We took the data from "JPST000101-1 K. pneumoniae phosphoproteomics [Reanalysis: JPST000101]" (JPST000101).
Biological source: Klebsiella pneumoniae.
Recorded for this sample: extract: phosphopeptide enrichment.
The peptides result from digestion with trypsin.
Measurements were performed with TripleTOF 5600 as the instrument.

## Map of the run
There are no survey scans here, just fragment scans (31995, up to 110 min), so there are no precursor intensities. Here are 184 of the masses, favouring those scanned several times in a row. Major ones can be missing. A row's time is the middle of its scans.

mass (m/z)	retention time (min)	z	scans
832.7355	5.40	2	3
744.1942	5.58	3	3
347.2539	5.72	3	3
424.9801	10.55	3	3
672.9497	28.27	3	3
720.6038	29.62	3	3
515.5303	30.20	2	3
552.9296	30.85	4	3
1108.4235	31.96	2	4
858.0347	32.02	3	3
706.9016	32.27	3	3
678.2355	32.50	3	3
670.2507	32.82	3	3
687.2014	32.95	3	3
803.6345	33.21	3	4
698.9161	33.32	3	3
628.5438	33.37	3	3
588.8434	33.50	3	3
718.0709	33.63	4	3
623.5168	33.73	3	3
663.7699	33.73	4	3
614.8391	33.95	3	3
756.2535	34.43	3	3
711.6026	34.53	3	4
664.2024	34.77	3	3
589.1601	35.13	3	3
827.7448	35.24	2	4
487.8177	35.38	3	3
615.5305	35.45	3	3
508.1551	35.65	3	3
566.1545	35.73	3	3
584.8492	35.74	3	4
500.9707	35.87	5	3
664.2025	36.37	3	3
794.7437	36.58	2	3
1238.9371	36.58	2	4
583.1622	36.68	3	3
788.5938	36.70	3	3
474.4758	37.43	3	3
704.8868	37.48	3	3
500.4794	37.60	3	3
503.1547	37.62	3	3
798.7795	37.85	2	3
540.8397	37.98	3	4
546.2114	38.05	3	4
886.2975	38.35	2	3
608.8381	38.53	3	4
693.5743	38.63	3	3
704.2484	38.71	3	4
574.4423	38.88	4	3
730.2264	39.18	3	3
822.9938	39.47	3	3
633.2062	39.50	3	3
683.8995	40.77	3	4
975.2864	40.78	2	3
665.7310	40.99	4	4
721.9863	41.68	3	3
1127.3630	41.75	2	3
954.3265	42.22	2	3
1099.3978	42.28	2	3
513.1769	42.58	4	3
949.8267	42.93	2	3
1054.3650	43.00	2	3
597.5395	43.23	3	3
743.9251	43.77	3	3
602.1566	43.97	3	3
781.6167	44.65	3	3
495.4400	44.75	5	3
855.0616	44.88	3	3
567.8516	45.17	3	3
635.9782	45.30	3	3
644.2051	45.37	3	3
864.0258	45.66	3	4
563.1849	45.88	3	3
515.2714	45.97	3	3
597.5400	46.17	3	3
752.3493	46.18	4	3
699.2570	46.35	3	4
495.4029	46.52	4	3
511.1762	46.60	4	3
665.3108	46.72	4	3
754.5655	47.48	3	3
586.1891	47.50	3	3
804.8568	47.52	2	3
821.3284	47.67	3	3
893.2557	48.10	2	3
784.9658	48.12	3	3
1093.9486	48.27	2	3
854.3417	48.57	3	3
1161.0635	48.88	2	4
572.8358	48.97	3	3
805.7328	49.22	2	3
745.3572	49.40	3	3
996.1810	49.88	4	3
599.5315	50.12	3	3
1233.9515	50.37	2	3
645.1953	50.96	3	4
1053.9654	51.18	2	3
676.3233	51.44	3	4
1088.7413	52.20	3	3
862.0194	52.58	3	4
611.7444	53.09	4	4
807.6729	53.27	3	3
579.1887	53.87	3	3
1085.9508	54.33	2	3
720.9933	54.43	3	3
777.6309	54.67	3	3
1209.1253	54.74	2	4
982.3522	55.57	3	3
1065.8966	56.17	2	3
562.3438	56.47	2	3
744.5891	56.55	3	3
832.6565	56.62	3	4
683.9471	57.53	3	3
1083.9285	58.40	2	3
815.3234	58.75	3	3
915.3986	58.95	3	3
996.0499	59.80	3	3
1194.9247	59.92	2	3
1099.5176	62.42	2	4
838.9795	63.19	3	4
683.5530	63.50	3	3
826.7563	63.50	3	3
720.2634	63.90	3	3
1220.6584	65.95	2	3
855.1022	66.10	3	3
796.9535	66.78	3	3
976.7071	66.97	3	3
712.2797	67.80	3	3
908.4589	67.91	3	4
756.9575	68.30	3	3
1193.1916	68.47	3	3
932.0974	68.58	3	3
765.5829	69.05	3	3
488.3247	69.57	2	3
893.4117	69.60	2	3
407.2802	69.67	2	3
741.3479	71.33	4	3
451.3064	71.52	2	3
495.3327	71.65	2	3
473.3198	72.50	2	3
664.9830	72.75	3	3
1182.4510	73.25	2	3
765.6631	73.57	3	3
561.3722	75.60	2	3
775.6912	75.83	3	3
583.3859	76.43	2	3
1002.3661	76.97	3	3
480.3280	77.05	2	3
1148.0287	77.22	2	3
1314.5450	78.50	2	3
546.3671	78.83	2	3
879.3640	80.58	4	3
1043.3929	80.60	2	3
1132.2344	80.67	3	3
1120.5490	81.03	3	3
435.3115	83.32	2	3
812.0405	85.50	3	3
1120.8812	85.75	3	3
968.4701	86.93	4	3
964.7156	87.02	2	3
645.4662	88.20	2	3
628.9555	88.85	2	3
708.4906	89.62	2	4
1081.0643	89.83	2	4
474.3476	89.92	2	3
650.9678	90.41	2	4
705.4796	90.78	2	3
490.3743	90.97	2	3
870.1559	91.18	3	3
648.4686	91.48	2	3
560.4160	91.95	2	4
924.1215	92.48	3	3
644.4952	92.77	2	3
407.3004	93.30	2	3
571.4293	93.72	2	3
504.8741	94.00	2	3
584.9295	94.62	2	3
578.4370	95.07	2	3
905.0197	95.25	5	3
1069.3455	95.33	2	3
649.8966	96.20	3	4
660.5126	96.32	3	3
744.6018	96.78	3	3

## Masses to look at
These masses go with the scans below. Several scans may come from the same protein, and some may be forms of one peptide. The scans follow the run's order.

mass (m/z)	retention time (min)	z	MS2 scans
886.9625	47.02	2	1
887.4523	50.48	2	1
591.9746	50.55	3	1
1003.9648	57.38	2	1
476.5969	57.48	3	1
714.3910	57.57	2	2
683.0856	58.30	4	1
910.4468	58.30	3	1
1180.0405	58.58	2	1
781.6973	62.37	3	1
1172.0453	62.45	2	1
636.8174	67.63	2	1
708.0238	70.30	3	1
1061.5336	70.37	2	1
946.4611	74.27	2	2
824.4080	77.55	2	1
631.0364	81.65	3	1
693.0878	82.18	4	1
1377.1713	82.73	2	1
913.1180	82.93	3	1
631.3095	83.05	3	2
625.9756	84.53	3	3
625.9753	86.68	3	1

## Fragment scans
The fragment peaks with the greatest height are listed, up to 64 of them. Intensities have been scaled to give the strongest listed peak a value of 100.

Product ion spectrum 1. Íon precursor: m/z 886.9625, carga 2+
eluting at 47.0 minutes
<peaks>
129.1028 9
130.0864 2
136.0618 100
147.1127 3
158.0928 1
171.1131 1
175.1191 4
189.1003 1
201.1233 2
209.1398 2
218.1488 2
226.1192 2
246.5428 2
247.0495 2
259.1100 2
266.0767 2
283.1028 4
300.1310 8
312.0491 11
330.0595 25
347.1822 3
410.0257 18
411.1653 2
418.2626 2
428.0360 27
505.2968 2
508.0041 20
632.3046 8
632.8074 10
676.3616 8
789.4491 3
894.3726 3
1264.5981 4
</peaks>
Fragment ions: y1 147.1127 | y2 218.1488 | y4 418.2626 | y5 505.2968 | y7 676.3616 | y8 789.4491 | b3 300.1310 | y1-H2O 129.1028 | y1-NH3 130.0864 | y2-NH3 201.1233 | b3-NH3 283.1028 | b4-NH3 411.1653
ID: NGQQLDLNTLGNSSLAK 0.90

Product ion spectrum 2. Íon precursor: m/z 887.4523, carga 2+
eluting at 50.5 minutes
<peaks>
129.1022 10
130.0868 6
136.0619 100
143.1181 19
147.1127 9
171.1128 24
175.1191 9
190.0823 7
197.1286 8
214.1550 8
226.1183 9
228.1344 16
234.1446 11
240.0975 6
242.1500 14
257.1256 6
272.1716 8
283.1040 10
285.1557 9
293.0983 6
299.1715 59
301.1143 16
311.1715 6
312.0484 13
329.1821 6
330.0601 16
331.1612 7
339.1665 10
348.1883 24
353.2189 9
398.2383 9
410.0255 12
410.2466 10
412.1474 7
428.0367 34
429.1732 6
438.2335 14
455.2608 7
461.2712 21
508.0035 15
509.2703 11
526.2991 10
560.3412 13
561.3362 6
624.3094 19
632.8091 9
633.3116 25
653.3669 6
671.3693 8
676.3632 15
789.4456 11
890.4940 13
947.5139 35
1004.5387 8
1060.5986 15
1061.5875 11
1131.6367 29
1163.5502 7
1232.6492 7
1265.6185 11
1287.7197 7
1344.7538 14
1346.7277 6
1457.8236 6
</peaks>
Relative to scan 1, the neutral mass is about 0.98 Da heavier. Recurring here: that scan's y1, y7 and y8. Shifted by that mass: that scan's b3 to 301.1143.
Fragment ions: y1 147.1127 | y7 676.3632 | y8 789.4456 | y9 890.4940 | y10 1004.5387 | y12 1232.6492 | b3 301.1143 | b4 429.1732 | y1-H2O 129.1022 | y1-NH3 130.0868 | b3-H2O 283.1040 | b4-NH3 412.1474
ID: N(+0.98)GQQLDLNTLGNSSLAK 0.85

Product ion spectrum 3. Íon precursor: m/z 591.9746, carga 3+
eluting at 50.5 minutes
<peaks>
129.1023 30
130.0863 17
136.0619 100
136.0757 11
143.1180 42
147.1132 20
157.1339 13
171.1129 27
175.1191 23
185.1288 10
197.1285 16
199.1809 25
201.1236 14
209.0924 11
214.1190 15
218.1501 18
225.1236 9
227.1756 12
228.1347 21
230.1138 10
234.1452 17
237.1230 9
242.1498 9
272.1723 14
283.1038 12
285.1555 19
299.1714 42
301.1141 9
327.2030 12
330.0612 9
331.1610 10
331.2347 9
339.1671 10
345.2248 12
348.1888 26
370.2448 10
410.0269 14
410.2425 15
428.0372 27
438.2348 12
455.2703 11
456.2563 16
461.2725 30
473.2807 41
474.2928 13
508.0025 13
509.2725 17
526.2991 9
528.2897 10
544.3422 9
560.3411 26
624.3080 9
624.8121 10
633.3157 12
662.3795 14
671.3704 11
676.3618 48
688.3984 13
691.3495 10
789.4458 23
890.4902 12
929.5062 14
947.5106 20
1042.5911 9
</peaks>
Same neutral mass as scan 2, at another charge and at about the same time. Recurring here: scan 2's b3, y1, y7, y8 and y9.
Fragment ions: y1 147.1132 | y2 218.1501 | y3 331.2347 | y7 676.3618 | y8 789.4458 | y9 890.4902 | b3 301.1141 | y1-H2O 129.1023 | y1-NH3 130.0863 | y2-NH3 201.1236 | b3-H2O 283.1038
ID: N(+0.98)GQQLDLNTLGNSSLAK 0.85

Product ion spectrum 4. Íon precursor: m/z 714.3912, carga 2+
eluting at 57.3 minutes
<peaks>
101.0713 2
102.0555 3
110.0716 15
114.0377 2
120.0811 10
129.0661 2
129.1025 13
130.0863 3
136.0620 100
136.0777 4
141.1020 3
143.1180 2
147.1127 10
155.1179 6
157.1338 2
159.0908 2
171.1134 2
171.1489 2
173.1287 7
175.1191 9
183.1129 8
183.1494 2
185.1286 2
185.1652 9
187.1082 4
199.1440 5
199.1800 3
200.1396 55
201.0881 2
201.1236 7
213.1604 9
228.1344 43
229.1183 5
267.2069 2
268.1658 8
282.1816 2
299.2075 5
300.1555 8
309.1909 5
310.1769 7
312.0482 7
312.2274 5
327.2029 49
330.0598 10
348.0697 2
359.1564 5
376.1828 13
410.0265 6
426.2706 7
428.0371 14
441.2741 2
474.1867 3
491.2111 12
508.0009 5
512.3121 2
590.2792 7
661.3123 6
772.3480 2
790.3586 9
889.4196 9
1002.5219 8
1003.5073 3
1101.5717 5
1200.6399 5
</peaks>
Fragment ions: y1 147.1127 | y3 376.1828 | y4 491.2111 | y5 590.2792 | y6 661.3123 | y7 790.3586 | y8 889.4196 | y9 1002.5219 | y10 1101.5717 | y11 1200.6399 | b2 228.1344 | b3 327.2029 | b4 426.2706 | y1-H2O 129.1025 | y1-NH3 130.0863 | y3-NH3 359.1564 | y4-NH3 474.1867 | y7-H2O 772.3480 | b3-H2O 309.1909 | b3-NH3 310.1769 | a2 200.1396 | a3 299.2075 | int(AV-CO) 143.1180 | int(AV) 171.1134 | int(VV-CO) 171.1489 | int(LV-CO) 185.1652 | int(VV) 199.1440 | int(EA) 201.0881 | int(VE-CO) 201.1236 | int(LV) 213.1604 | int(VE) 229.1183 | int(VEA) 300.1555 | int(LVV) 312.2274 | int(VLVE) 441.2741 | E immonium 102.0555
ID: NLVVLVEAVDNDK 0.99

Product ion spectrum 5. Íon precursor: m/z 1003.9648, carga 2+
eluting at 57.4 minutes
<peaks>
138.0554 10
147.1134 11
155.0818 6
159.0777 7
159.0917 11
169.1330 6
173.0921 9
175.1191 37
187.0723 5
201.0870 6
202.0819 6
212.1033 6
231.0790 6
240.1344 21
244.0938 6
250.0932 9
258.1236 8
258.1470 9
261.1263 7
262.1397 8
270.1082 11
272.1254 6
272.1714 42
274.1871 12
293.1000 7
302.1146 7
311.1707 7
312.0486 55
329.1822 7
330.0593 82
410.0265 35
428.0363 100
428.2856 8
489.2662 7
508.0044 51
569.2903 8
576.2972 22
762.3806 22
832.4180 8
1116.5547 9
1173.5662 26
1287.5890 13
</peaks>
Fragment ions: y1 147.1134 | y2 262.1397 | y4 489.2662 | y5 576.2972 | y6 762.3806 | y9 1116.5547 | y10 1173.5662 | y11 1287.5890 | b2 187.0723 | b3-H2O 270.1082 | a2 159.0777 | int(TIN-H2O) 311.1707 | int(TIN) 329.1822 | W immonium 159.0917
ID: GETAM(+15.99)TINGPWAWSNIDK 0.99

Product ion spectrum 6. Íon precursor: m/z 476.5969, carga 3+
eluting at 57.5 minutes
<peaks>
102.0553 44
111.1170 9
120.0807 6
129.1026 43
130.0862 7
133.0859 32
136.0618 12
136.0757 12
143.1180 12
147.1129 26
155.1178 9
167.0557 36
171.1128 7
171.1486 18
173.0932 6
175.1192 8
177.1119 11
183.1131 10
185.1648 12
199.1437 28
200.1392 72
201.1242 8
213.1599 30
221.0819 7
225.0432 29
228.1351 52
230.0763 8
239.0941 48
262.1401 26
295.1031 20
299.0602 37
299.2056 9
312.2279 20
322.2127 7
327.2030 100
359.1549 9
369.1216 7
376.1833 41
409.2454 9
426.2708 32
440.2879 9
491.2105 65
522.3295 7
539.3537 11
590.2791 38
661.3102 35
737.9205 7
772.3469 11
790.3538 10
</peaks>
Same neutral mass as scan 4, in a different charge state and at about the same time. Shared peaks include that scan's b3, b4, y1, y3, y4, y5, y6 and y7.
Fragment ions: y1 147.1129 | y2 262.1401 | y3 376.1833 | y4 491.2105 | y5 590.2791 | y6 661.3102 | y7 790.3538 | b2 228.1351 | b3 327.2030 | b4 426.2708 | b5 539.3537 | y1-H2O 129.1026 | y1-NH3 130.0862 | y3-NH3 359.1549 | y7-H2O 772.3469 | b4-NH3 409.2454 | b5-NH3 522.3295 | a2 200.1392 | a3 299.2056 | int(AV-CO) 143.1180 | int(AV) 171.1128 | int(VV-CO) 171.1486 | int(LV-CO) 185.1648 | int(VV) 199.1437 | int(LV) 213.1599 | int(DN) 230.0763 | int(LVV) 312.2279 | E immonium 102.0553
ID: NLVVLVEAVDNDK 0.99

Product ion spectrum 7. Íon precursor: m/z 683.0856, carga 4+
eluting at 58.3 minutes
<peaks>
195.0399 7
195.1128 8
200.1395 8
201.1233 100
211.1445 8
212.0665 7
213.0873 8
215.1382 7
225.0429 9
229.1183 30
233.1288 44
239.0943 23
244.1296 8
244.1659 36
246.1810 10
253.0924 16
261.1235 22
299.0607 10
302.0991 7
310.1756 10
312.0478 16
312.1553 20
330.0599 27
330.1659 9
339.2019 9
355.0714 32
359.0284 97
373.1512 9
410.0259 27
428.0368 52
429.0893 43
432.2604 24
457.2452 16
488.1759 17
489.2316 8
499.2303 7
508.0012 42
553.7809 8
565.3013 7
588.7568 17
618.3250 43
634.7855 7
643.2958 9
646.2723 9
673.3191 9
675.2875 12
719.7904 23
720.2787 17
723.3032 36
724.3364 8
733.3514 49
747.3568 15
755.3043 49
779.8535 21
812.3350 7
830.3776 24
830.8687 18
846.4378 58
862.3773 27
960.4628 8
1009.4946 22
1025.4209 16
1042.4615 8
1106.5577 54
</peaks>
Fragment ions: y2 246.1810 | y3 432.2604 | y5 618.3250 | y6 733.3514 | y7 846.4378 | y8 1009.4946 | y9 1106.5577 | y9 2+ 553.7809 | b9 1042.4615 | b11 2+ 643.2958 | b2-NH3 212.0665 | b11-NH3 2+ 634.7855 | int(DGE) 302.0991 | int(PIQ) 339.2019 | int(GEW) 373.1512 | int(DGEW) 488.1759 | int(PYID) 489.2316 | int(VHDF) 499.2303
ID: NNDTVHDFVKDPIQPYIDGEWVK 0.90

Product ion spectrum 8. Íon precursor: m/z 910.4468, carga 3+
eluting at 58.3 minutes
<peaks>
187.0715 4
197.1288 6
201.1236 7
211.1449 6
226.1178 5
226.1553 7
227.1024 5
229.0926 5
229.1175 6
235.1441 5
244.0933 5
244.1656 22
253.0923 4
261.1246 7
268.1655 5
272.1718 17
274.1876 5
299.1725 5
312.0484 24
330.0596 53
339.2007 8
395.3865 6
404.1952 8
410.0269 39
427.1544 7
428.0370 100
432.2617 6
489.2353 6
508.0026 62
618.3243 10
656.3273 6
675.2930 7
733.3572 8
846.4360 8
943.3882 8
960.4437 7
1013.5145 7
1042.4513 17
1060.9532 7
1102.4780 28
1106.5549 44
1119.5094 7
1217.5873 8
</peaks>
Same neutral mass as scan 7, in a different charge state and at about the same time. The peaks in common include scan 7's b9, y3, y5, y6, y7 and y9.
Fragment ions: y3 432.2617 | y5 618.3243 | y6 733.3572 | y7 846.4360 | y9 1106.5549 | b2 229.0926 | b8 943.3882 | b9 1042.4513 | y10-NH3 1217.5873 | b4-H2O 427.1544
ID: NNDTVHDFVKDPIQPYIDGEWVK 0.90

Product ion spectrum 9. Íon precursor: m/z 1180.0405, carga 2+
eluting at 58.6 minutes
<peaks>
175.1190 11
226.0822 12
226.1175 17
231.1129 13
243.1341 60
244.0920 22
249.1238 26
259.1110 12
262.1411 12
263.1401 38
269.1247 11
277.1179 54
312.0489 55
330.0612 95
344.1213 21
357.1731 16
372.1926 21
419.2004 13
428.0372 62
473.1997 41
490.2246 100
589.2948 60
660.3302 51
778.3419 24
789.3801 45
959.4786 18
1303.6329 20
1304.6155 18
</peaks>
Fragment ions: y2 262.1411 | y4 490.2246 | y5 589.2948 | y6 660.3302 | y7 789.3801 | y9 959.4786 | b2 277.1179 | y4-NH3 473.1997 | b2-H2O 259.1110 | b3-H2O 372.1926 | b6-H2O 778.3419 | a2 249.1238 | int(EN-H2O) 226.0822 | int(LE) 243.1341 | int(EN) 244.0920 | int(NND) 344.1213
ID: EFLENYLM(+15.99)TDQGLEAVNNDK 0.90

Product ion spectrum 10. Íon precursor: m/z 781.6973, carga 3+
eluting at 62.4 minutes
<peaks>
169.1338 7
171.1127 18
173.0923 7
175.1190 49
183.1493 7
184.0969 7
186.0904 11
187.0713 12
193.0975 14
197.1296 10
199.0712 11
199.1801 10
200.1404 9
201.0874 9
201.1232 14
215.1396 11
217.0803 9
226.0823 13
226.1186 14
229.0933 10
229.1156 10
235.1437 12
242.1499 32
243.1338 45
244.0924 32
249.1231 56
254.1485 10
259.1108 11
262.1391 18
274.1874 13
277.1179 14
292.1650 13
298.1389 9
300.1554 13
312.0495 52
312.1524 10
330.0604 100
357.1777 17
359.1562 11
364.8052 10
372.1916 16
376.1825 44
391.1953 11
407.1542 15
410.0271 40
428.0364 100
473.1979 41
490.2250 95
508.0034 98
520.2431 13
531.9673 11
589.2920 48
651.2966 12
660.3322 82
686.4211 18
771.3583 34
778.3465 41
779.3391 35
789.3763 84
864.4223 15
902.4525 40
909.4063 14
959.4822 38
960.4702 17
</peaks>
Relative to scan 9, the neutral mass is about 16.00 Da lighter. Shared peaks include that scan's b2, y2, y4, y5, y6, y7 and y9.
Fragment ions: y2 262.1391 | y3 376.1825 | y4 490.2250 | y5 589.2920 | y6 660.3322 | y7 789.3763 | y8 902.4525 | y9 959.4822 | b2 277.1179 | y3-NH3 359.1562 | y4-NH3 473.1979 | y7-H2O 771.3583 | b2-H2O 259.1108 | b3-H2O 372.1916 | b6-H2O 778.3465 | a2 249.1231 | int(GL) 171.1127 | int(EA-CO) 173.0923 | int(TD-H2O) 199.0712 | int(EA) 201.0874 | int(LE-CO) 215.1396 | int(TD) 217.0803 | int(EN-H2O) 226.0823 | int(NN) 229.0933 | int(LE) 243.1338 | int(EN) 244.0924 | int(GLE) 300.1554 | int(LEN) 357.1777 | int(NYL) 391.1953 | int(ENY) 407.1542 | int(LENY) 520.2431
ID: EFLENYLMTDQGLEAVNNDK 0.90

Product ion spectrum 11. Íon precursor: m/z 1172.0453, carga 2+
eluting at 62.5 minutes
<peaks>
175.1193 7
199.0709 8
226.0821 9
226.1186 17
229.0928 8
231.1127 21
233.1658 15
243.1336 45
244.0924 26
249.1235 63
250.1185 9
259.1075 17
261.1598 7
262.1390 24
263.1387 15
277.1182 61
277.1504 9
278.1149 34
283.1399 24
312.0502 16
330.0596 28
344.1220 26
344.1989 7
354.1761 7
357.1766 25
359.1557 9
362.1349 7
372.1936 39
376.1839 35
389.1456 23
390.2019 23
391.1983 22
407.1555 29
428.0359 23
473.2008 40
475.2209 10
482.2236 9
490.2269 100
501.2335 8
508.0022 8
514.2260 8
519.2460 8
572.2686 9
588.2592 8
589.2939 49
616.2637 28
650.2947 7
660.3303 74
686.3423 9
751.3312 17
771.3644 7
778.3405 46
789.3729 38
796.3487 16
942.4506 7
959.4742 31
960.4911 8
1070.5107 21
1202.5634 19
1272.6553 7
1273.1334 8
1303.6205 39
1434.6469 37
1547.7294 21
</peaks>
The same neutral mass as scan 10, in a different charge state and at about the same time. Shared peaks include scan 10's b2, y2, y3, y4, y5, y6, y7 and y9.
Fragment ions: y2 262.1390 | y3 376.1839 | y4 490.2269 | y5 589.2939 | y6 660.3303 | y7 789.3729 | y9 959.4742 | y11 1202.5634 | y12 1303.6205 | y13 1434.6469 | y14 1547.7294 | b2 277.1182 | b3 390.2019 | b4 519.2460 | b6 796.3487 | y3-NH3 359.1557 | y4-NH3 473.2008 | y5-NH3 572.2686 | y7-H2O 771.3644 | y9-NH3 942.4506 | y10-NH3 1070.5107 | b2-H2O 259.1075 | b3-H2O 372.1936 | b4-H2O 501.2335 | b5-NH3 616.2637 | b6-H2O 778.3405 | a2 249.1235 | int(EN-H2O) 226.0821 | int(NN) 229.0928 | int(FL-CO) 233.1658 | int(LE) 243.1336 | int(EN) 244.0924 | int(NY-CO) 250.1185 | int(FL) 261.1598 | int(NY) 278.1149 | int(NND) 344.1220 | int(LEN) 357.1766 | int(ENY-H2O) 389.1456 | int(NYL) 391.1983 | int(ENY) 407.1555
ID: EFLENYLMTDQGLEAVNNDK 0.99

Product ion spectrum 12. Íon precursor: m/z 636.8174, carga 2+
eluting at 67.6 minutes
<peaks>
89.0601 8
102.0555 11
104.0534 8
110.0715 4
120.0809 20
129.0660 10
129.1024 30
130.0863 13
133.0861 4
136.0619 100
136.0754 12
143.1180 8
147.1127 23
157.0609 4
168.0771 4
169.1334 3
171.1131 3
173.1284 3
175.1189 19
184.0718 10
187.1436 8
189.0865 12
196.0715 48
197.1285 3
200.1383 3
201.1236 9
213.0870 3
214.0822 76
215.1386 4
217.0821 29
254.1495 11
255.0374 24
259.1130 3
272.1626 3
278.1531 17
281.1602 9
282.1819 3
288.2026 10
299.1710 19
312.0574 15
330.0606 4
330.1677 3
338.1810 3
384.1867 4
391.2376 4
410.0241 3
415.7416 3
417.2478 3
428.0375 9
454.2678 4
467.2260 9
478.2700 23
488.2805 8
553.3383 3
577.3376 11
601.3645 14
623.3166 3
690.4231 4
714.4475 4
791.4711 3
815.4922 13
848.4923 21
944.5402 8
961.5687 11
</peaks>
Fragment ions: y1 147.1127 | y2 278.1531 | y3 391.2376 | y4 478.2700 | y5 577.3376 | y6 690.4231 | y7 791.4711 | y8 848.4923 | y9 961.5687 | b2 255.0374 | b3 312.0574 | y1-H2O 129.1024 | y1-NH3 130.0863 | y8-H2O 2+ 415.7416 | y9-NH3 944.5402 | b2-H3PO4 157.0609 | b3-H3PO4 214.0822 | b5-H3PO4 384.1867 | int(LGT-H2O) 254.1495 | int(LGT) 272.1626 | M immonium 104.0534
ID: SS(+79.97)GLGTLVSLMK 0.55 / S(+79.97)SGLGTLVSLMK 0.45
Too few site-determining ions to place the modification firmly.

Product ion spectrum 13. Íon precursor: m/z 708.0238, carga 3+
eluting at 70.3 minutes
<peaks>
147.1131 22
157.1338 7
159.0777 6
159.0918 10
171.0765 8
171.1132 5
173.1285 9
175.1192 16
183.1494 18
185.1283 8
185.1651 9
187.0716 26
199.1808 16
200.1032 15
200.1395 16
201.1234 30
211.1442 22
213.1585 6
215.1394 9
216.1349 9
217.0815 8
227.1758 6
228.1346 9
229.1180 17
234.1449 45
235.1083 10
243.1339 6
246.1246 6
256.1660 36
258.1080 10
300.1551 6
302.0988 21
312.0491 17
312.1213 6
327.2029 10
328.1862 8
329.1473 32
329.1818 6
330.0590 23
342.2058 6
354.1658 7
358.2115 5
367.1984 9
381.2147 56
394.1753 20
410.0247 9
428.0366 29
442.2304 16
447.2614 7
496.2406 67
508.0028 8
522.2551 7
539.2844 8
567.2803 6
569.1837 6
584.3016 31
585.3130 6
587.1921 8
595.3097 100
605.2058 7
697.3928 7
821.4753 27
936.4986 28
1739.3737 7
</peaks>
Fragment ions: y1 147.1131 | y2 234.1449 | y3 381.2147 | y4 496.2406 | y5 595.3097 | y7 821.4753 | y8 936.4986 | b3 256.1660 | b4 327.2029 | b6 584.3016 | b7 697.3928 | y2-H2O 216.1349 | b6-NH3 567.2803 | int(AI-CO) 157.1338 | int(GE-CO) 159.0777 | int(IG) 171.1132 | int(AI) 185.1283 | int(IV-CO) 185.1651 | int(GE) 187.0716 | int(LI-CO) 199.1808 | int(AQ) 200.1032 | int(DL-CO) 201.1234 | int(IV) 213.1585 | int(EI-CO) 215.1394 | int(TD) 217.0815 | int(LI) 227.1758 | int(DL) 229.1180 | int(FS) 235.1083 | int(EI) 243.1339 | int(QE) 258.1080 | int(EIG) 300.1551 | int(GED) 302.0988 | int(IVD) 328.1862 | int(AQE) 329.1473 | int(IAQE) 442.2304
ID: AAIAQEIGEDSTDLIVDFSK 0.99

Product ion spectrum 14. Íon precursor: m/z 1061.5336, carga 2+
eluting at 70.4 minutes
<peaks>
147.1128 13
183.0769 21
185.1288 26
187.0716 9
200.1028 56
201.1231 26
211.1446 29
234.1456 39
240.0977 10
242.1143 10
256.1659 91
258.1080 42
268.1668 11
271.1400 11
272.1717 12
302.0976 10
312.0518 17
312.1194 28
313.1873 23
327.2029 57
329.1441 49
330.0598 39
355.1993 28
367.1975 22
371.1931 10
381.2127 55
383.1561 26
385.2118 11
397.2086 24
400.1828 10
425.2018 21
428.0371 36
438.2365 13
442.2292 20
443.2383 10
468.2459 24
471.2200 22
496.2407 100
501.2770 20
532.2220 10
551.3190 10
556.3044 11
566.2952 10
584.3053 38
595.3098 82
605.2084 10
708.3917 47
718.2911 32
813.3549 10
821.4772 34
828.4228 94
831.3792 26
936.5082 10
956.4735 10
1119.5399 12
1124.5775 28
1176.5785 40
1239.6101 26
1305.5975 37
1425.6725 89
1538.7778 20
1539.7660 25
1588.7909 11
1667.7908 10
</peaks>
Same neutral mass as scan 13, in a different charge state and at about the same time. Recurring here: scan 13's b6, y1, y2, y3, y4, y5, y7 and y8.
Fragment ions: y1 147.1128 | y2 234.1456 | y3 381.2127 | y4 496.2407 | y5 595.3098 | y6 708.3917 | y7 821.4772 | y8 936.5082 | y10 1124.5775 | y11 1239.6101 | y13 1425.6725 | y14 1538.7778 | y15 1667.7908 | b3 256.1659 | b4 327.2029 | b6 584.3053 | b5-NH3 438.2365 | b6-H2O 566.2952 | int(AI) 185.1288 | int(GE) 187.0716 | int(AQ) 200.1028 | int(QE-H2O) 240.0977 | int(QE) 258.1080 | int(GED) 302.0976 | int(IAQ) 313.1873 | int(AQE) 329.1441 | int(QEI) 371.1931 | int(IAQE) 442.2292
ID: AAIAQEIGEDSTDLIVDFSK 0.99

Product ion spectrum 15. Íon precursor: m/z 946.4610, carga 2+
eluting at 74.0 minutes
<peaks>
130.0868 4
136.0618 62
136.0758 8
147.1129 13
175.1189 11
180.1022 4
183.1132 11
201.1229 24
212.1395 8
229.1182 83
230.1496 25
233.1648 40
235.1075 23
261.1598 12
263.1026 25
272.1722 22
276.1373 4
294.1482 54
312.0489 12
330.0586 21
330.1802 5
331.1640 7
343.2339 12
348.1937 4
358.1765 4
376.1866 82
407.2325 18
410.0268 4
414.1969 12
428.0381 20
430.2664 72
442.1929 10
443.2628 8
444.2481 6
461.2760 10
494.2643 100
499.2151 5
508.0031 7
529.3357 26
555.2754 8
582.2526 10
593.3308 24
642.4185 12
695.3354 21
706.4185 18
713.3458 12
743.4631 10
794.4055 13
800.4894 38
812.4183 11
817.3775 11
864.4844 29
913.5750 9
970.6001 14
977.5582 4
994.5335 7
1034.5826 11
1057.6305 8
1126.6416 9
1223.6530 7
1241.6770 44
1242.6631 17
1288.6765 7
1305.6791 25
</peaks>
Fragment ions: y1 147.1129 | y2 294.1482 | y3 407.2325 | y4 494.2643 | y5 593.3308 | y6 706.4185 | y8 864.4844 | y10 1034.5826 | b2 229.1182 | b3 376.1866 | y1-NH3 130.0868 | y2-CH4SO 230.1496 | y2-H2O 276.1373 | y3-CH4SO 343.2339 | y4-CH4SO 430.2664 | y5-CH4SO 529.3357 | y6-CH4SO 642.4185 | y7-CH4SO 743.4631 | y8-CH4SO 800.4894 | y9-CH4SO 913.5750 | y11-CH4SO 1057.6305 | y13-H3PO4 1305.6791 | b3-H2O 358.1765 | b8-H3PO4 817.3775 | a2 201.1229 | a3 348.1937 | int(FI-CO) 233.1648 | int(DF-CO) 235.1075 | int(FI) 261.1598 | int(DF) 263.1026
ID: IDFIDS(+79.97)SGLGTLVSLM(+15.99)K 0.70 / IDFIDSS(+79.97)GLGTLVSLM(+15.99)K 0.30
Too few site-determining ions to place the modification firmly.

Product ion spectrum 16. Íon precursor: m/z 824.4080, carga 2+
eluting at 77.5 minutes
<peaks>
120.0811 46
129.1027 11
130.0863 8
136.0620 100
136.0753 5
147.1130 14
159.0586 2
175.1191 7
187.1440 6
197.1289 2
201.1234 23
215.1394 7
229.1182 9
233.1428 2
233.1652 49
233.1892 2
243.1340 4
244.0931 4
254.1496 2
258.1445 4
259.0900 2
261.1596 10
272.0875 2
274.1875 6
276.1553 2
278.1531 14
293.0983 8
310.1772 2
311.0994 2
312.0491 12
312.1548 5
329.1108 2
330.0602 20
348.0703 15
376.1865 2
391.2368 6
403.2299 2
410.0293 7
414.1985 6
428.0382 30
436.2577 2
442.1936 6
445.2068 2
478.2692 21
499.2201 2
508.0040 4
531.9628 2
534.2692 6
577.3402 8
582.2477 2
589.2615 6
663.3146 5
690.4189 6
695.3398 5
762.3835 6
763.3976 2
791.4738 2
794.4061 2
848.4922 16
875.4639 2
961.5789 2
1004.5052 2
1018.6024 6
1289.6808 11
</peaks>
Fragment ions: y1 147.1130 | y2 278.1531 | y3 391.2368 | y4 478.2692 | y5 577.3402 | y6 690.4189 | y7 791.4738 | y8 848.4922 | y9 961.5789 | y10 1018.6024 | b2 261.1596 | b3 376.1865 | y1-H2O 129.1027 | y1-NH3 130.0863 | y13-H3PO4 1289.6808 | b4-H3PO4 445.2068 | b6-H3PO4 589.2615 | a2 233.1652 | int(SGL) 258.1445 | F immonium 120.0811
ID: FIDS(+79.97)SGLGTLVSLMK 0.50 / FIDSS(+79.97)GLGTLVSLMK 0.45
Too few site-determining ions to place the modification firmly.

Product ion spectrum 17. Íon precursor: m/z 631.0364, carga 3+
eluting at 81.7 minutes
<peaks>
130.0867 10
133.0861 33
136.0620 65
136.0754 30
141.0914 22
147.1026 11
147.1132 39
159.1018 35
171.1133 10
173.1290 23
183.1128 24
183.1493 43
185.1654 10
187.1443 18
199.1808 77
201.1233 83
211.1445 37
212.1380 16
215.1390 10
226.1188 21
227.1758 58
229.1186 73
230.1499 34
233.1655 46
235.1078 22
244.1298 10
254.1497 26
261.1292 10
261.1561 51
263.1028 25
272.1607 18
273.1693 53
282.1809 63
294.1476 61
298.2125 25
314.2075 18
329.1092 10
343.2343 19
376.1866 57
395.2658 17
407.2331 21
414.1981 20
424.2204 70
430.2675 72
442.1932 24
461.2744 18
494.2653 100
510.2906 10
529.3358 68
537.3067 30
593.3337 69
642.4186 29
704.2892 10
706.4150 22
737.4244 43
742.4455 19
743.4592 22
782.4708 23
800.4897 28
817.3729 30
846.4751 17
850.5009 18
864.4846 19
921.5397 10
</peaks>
Fragment ions: y1 147.1132 | y2 261.1561 | y3 424.2204 | y4 537.3067 | y6 737.4244 | y7 850.5009 | y8 921.5397 | b2 227.1758 | b3 298.2125 | b4 461.2744 | b7 742.4455 | y1-NH3 130.0867 | y2-NH3 244.1298 | a2 199.1808 | int(ALS-H2O) 254.1497 | int(ALS) 272.1607 | int(PIA) 282.1809 | int(LSL) 314.2075 | int(PIAVE) 510.2906 | Y immonium 136.0754
ID: LIAYPIAVEALSLIYNK 0.99

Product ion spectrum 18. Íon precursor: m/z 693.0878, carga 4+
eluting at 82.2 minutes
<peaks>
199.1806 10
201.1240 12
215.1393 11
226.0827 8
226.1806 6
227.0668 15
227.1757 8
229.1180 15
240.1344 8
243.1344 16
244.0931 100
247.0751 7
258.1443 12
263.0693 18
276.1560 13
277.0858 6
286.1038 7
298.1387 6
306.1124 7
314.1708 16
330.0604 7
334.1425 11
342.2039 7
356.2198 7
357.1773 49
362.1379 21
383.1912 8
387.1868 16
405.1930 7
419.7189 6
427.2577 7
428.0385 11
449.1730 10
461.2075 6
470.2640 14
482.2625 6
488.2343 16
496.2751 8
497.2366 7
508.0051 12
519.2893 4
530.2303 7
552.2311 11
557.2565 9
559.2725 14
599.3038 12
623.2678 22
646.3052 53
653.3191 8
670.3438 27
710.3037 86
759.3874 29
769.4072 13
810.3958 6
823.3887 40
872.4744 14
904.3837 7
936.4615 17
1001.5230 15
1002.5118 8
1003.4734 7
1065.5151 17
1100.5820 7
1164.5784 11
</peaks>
Fragment ions: y2 276.1560 | y3 405.1930 | y4 552.2311 | y5 623.2678 | y6 710.3037 | y7 823.3887 | y8 936.4615 | y9 1065.5151 | y10 1164.5784 | b2 244.0931 | b3 357.1773 | b4 470.2640 | b5 599.3038 | b6 670.3438 | b7 769.4072 | y2-H2O 258.1443 | y3-H2O 387.1868 | y4-CH4SO 488.2343 | y5-CH4SO 559.2725 | y6-CH4SO 646.3052 | y7-CH4SO 759.3874 | y8-CH4SO 872.4744 | y9-CH4SO 1001.5230 | y10-CH4SO 1100.5820 | b2-H2O 226.0827 | b2-NH3 227.0668 | b6-NH3 653.3191 | int(II-CO) 199.1806 | int(IS) 201.1240 | int(IE-CO) 215.1393 | int(II) 227.1757 | int(VE) 229.1180 | int(IE) 243.1344 | int(MD) 247.0751 | int(M(+15.99)E) 277.0858 | int(SAM(+15.99)) 306.1124 | int(IEA) 314.1708 | int(M(+15.99)SV) 334.1425 | int(VEL) 342.2039 | int(IIE) 356.2198 | int(IIEA) 427.2577
ID: DQIIEAVSAM(+15.99)SVMDVVELISAM(+15.99)EEK 0.60 / DQIIEAVSAMSVM(+15.99)DVVELISAM(+15.99)EEK 0.35
Too few site-determining ions to place the modification firmly.

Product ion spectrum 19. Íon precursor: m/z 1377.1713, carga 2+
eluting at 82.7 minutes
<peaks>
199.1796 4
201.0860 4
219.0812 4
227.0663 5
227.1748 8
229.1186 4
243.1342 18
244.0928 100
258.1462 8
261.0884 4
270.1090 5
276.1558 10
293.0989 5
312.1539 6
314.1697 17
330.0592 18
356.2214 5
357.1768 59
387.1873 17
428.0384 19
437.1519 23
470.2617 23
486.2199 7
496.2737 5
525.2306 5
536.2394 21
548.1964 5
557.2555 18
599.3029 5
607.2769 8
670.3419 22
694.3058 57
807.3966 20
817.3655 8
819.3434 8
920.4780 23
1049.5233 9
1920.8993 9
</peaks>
Fragment ions: y2 276.1558 | y4 536.2394 | y5 607.2769 | y6 694.3058 | y7 807.3966 | y8 920.4780 | y9 1049.5233 | b2 244.0928 | b3 357.1768 | b4 470.2617 | b5 599.3029 | b6 670.3419 | y2-H2O 258.1462 | y3-H2O 387.1873 | b2-NH3 227.0663 | int(II-CO) 199.1796 | int(EA) 201.0860 | int(MS) 219.0812 | int(II) 227.1748 | int(VE) 229.1186 | int(IE) 243.1342 | int(ME) 261.0884 | int(IEA) 314.1697 | int(IIE) 356.2214
ID: DQIIEAVSAMSVM(+15.99)DVVELISAMEEK 0.55 / DQIIEAVSAM(+15.99)SVMDVVELISAMEEK 0.45
Too few site-determining ions to place the modification firmly.

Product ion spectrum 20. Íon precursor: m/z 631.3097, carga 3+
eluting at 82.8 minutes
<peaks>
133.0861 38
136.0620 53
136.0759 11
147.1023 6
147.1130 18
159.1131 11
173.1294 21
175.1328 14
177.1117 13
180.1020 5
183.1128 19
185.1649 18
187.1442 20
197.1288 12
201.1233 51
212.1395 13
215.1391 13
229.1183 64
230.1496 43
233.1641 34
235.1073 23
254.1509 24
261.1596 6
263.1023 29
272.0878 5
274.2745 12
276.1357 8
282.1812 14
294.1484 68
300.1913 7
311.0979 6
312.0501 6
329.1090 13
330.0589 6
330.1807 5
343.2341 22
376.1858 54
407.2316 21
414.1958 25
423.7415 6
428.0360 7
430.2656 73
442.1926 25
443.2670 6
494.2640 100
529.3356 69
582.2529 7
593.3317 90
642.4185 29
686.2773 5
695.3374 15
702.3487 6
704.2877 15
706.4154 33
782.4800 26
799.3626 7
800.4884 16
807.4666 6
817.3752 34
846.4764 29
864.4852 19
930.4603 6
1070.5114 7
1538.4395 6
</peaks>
Fragment ions: y1 147.1130 | y2 294.1484 | y3 407.2316 | y4 494.2640 | y5 593.3317 | y6 706.4154 | y7 807.4666 | y8 864.4852 | b2 229.1183 | b3 376.1858 | y2-CH4SO 230.1496 | y2-H2O 276.1357 | y3-CH4SO 343.2341 | y4-CH4SO 430.2656 | y5-CH4SO 529.3356 | y6-CH4SO 642.4185 | y8-CH4SO 800.4884 | y8-H2O 846.4764 | y8-H2O 2+ 423.7415 | b8-H3PO4 817.3752 | b9-H3PO4 930.4603 | a2 201.1233 | int(TL-CO) 187.1442 | int(TL-H2O) 197.1288 | int(TL) 215.1391 | int(FI-CO) 233.1641 | int(DF-CO) 235.1073 | int(FI) 261.1596 | int(DF) 263.1023 | int(LVS-H2O) 282.1812 | int(LVS) 300.1913
ID: IDFIDSS(+79.97)GLGTLVSLM(+15.99)K 0.50 / IDFIDS(+79.97)SGLGTLVSLM(+15.99)K 0.50
Too few site-determining ions to place the modification firmly.

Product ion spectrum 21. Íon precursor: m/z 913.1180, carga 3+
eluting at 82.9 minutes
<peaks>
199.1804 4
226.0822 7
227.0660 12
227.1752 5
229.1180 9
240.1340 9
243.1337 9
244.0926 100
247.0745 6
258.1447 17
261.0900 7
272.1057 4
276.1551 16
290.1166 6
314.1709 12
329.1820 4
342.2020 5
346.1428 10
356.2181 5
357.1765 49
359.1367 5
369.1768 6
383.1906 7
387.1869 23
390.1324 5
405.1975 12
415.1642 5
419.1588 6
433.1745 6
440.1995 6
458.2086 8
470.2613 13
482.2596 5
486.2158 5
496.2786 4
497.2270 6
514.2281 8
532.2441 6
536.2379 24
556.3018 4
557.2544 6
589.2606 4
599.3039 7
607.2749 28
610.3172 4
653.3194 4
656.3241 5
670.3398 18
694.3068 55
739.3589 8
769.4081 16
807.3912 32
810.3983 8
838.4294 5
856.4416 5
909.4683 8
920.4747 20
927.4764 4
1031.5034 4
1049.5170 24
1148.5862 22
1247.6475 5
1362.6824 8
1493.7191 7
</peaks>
Fragment ions: y2 276.1551 | y3 405.1975 | y4 536.2379 | y5 607.2749 | y6 694.3068 | y7 807.3912 | y8 920.4747 | y9 1049.5170 | y10 1148.5862 | y11 1247.6475 | y12 1362.6824 | y13 1493.7191 | b2 244.0926 | b3 357.1765 | b4 470.2613 | b5 599.3039 | b6 670.3398 | b7 769.4081 | b8 856.4416 | b9 927.4764 | y2-H2O 258.1447 | y3-H2O 387.1869 | y5-H2O 589.2606 | y9-H2O 1031.5034 | b2-H2O 226.0822 | b2-NH3 227.0660 | b6-NH3 653.3194 | b8-H2O 838.4294 | b9-H2O 909.4683 | a3 329.1820 | int(II-CO) 199.1804 | int(II) 227.1752 | int(VE) 229.1180 | int(IE) 243.1337 | int(MD) 247.0745 | int(ME) 261.0900 | int(SAM-H2O) 272.1057 | int(SAM) 290.1166 | int(IEA) 314.1709 | int(VEL) 342.2020 | int(VMD) 346.1428 | int(IIE) 356.2181 | int(MEE) 390.1324 | int(SAME) 419.1588 | int(SVMD) 433.1745
ID: DQIIEAVSAMSVMDVVELISAMEEK 0.99

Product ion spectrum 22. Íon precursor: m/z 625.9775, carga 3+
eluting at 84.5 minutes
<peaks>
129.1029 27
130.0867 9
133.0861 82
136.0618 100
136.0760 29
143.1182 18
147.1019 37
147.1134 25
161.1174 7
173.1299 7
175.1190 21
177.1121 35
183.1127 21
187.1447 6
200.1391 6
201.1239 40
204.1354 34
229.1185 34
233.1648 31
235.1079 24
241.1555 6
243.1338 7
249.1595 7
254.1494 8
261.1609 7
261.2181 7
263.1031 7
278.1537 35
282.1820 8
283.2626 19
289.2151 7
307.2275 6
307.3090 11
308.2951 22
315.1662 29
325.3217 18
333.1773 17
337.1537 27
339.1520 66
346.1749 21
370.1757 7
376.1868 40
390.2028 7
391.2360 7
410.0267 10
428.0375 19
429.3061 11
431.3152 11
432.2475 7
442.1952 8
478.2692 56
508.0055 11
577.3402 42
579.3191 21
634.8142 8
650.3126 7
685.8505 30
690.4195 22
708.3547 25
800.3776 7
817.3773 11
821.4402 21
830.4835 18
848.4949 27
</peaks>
Fragment ions: y1 147.1134 | y2 278.1537 | y3 391.2360 | y4 478.2692 | y5 577.3402 | y6 690.4195 | y8 848.4949 | b2 229.1185 | b3 376.1868 | y1-H2O 129.1029 | y1-NH3 130.0867 | y8-H2O 830.4835 | b8-H3PO4 817.3773 | a2 201.1239 | int(SGLG) 315.1662
ID: IDFIDS(+79.97)SGLGTLVSLMK 0.50 / IDFIDSS(+79.97)GLGTLVSLMK 0.50
Too few site-determining ions to place the modification firmly.
Another precursor seems to contribute: ISYISTGGGAFLEFVEGK (3+, m/z 625.65): y2 204.1354 | y3 333.1773 | y4 432.2475 | y6 708.3547 | y7 821.4402

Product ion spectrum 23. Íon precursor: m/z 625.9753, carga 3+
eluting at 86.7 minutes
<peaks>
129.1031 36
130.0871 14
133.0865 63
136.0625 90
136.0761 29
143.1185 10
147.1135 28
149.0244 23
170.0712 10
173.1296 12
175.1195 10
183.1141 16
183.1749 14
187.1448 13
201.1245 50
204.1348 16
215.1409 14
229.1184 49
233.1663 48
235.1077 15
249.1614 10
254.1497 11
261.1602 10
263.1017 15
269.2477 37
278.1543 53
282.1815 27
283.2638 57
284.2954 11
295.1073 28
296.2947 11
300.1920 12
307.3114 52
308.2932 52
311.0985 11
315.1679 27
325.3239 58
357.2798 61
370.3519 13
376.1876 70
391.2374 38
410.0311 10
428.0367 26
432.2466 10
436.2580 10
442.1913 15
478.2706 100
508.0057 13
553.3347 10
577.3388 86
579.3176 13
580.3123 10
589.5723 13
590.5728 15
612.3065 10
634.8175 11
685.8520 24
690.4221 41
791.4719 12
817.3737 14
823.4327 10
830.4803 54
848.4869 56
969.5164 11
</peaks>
Fragment ions: y1 147.1135 | y2 278.1543 | y3 391.2374 | y4 478.2706 | y5 577.3388 | y6 690.4221 | y7 791.4719 | y8 848.4869 | b2 229.1184 | b3 376.1876 | y1-H2O 129.1031 | y1-NH3 130.0871 | y8-H2O 830.4803 | b8-H3PO4 817.3737 | a2 201.1245 | int(LVS-H2O) 282.1815 | int(LVS) 300.1920 | int(SGLG) 315.1679
ID: IDFIDS(+79.97)SGLGTLVSLMK 0.50 / IDFIDSS(+79.97)GLGTLVSLMK 0.50
Too few site-determining ions to place the modification firmly.

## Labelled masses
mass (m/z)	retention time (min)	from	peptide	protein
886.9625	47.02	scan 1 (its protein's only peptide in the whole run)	NGQQLDLNTLGNSSLAK	DUF2501 domain-containing protein (A0A7X2GPA9) (rests on one peptide)
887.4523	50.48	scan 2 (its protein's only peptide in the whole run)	N(+0.98)GQQLDLNTLGNSSLAK	DUF2501 domain-containing protein (A0A7X2GPA9) (rests on one peptide)
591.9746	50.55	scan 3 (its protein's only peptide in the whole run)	N(+0.98)GQQLDLNTLGNSSLAK	DUF2501 domain-containing protein (A0A7X2GPA9) (rests on one peptide)
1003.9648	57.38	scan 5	GETAM(+15.99)TINGPWAWSNIDK	malE
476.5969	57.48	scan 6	NLVVLVEAVDNDK	Cytosol non-specific dipeptidase (A0AB73VWP7)
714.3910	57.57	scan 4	NLVVLVEAVDNDK	Cytosol non-specific dipeptidase (A0AB73VWP7)
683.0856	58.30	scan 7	NNDTVHDFVKDPIQPYIDGEWVK	Cytosol non-specific dipeptidase (A0AB73VWP7)
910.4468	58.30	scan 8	NNDTVHDFVKDPIQPYIDGEWVK	Cytosol non-specific dipeptidase (A0AB73VWP7)
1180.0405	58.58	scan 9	EFLENYLM(+15.99)TDQGLEAVNNDK	malE
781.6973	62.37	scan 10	EFLENYLMTDQGLEAVNNDK	malE
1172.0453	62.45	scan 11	EFLENYLMTDQGLEAVNNDK	malE
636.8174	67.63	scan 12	SS(+79.97)GLGTLVSLMK (site uncertain)	Anti-sigma factor antagonist (A0A0C2II94)
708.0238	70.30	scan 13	AAIAQEIGEDSTDLIVDFSK	Anti-sigma factor antagonist (A0A0C2II94)
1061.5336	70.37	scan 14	AAIAQEIGEDSTDLIVDFSK	Anti-sigma factor antagonist (A0A0C2II94)
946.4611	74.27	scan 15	IDFIDS(+79.97)SGLGTLVSLM(+15.99)K (site uncertain)	Anti-sigma factor antagonist (A0A0C2II94)
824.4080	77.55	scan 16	FIDS(+79.97)SGLGTLVSLMK (site uncertain)	Anti-sigma factor antagonist (A0A0C2II94)
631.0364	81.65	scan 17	LIAYPIAVEALSLIYNK	malE
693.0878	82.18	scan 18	DQIIEAVSAM(+15.99)SVMDVVELISAM(+15.99)EEK (site uncertain)	rplL
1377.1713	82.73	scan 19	DQIIEAVSAMSVM(+15.99)DVVELISAMEEK (site uncertain)	rplL
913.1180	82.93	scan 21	DQIIEAVSAMSVMDVVELISAMEEK	rplL
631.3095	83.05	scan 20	IDFIDSS(+79.97)GLGTLVSLM(+15.99)K (site uncertain)	Anti-sigma factor antagonist (A0A0C2II94)
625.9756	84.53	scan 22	IDFIDS(+79.97)SGLGTLVSLMK (site uncertain)	Anti-sigma factor antagonist (A0A0C2II94)
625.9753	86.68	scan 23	IDFIDS(+79.97)SGLGTLVSLMK (site uncertain)	Anti-sigma factor antagonist (A0A0C2II94)

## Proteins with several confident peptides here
- Scans 4, 6, 7 and 8: 2 peptides of Cytosol non-specific dipeptidase (DM078_24590, A0AB73VWP7). These scans cover residues 84-106 and 297-309 of its 485 residues.
- Scans 5, 9, 10, 11 and 17: 3 peptides of Maltodextrin-binding protein (malE, A6TGU4). These scans cover residues 129-145, 246-263 and 304-323 of its 396 residues.
- Scans 12, 13, 14, 15, 16, 20, 22 and 23: 4 peptides of Anti-sigma factor antagonist (FME62_05355, A0A0C2II94). These scans cover residues 31-67 of its 112 residues.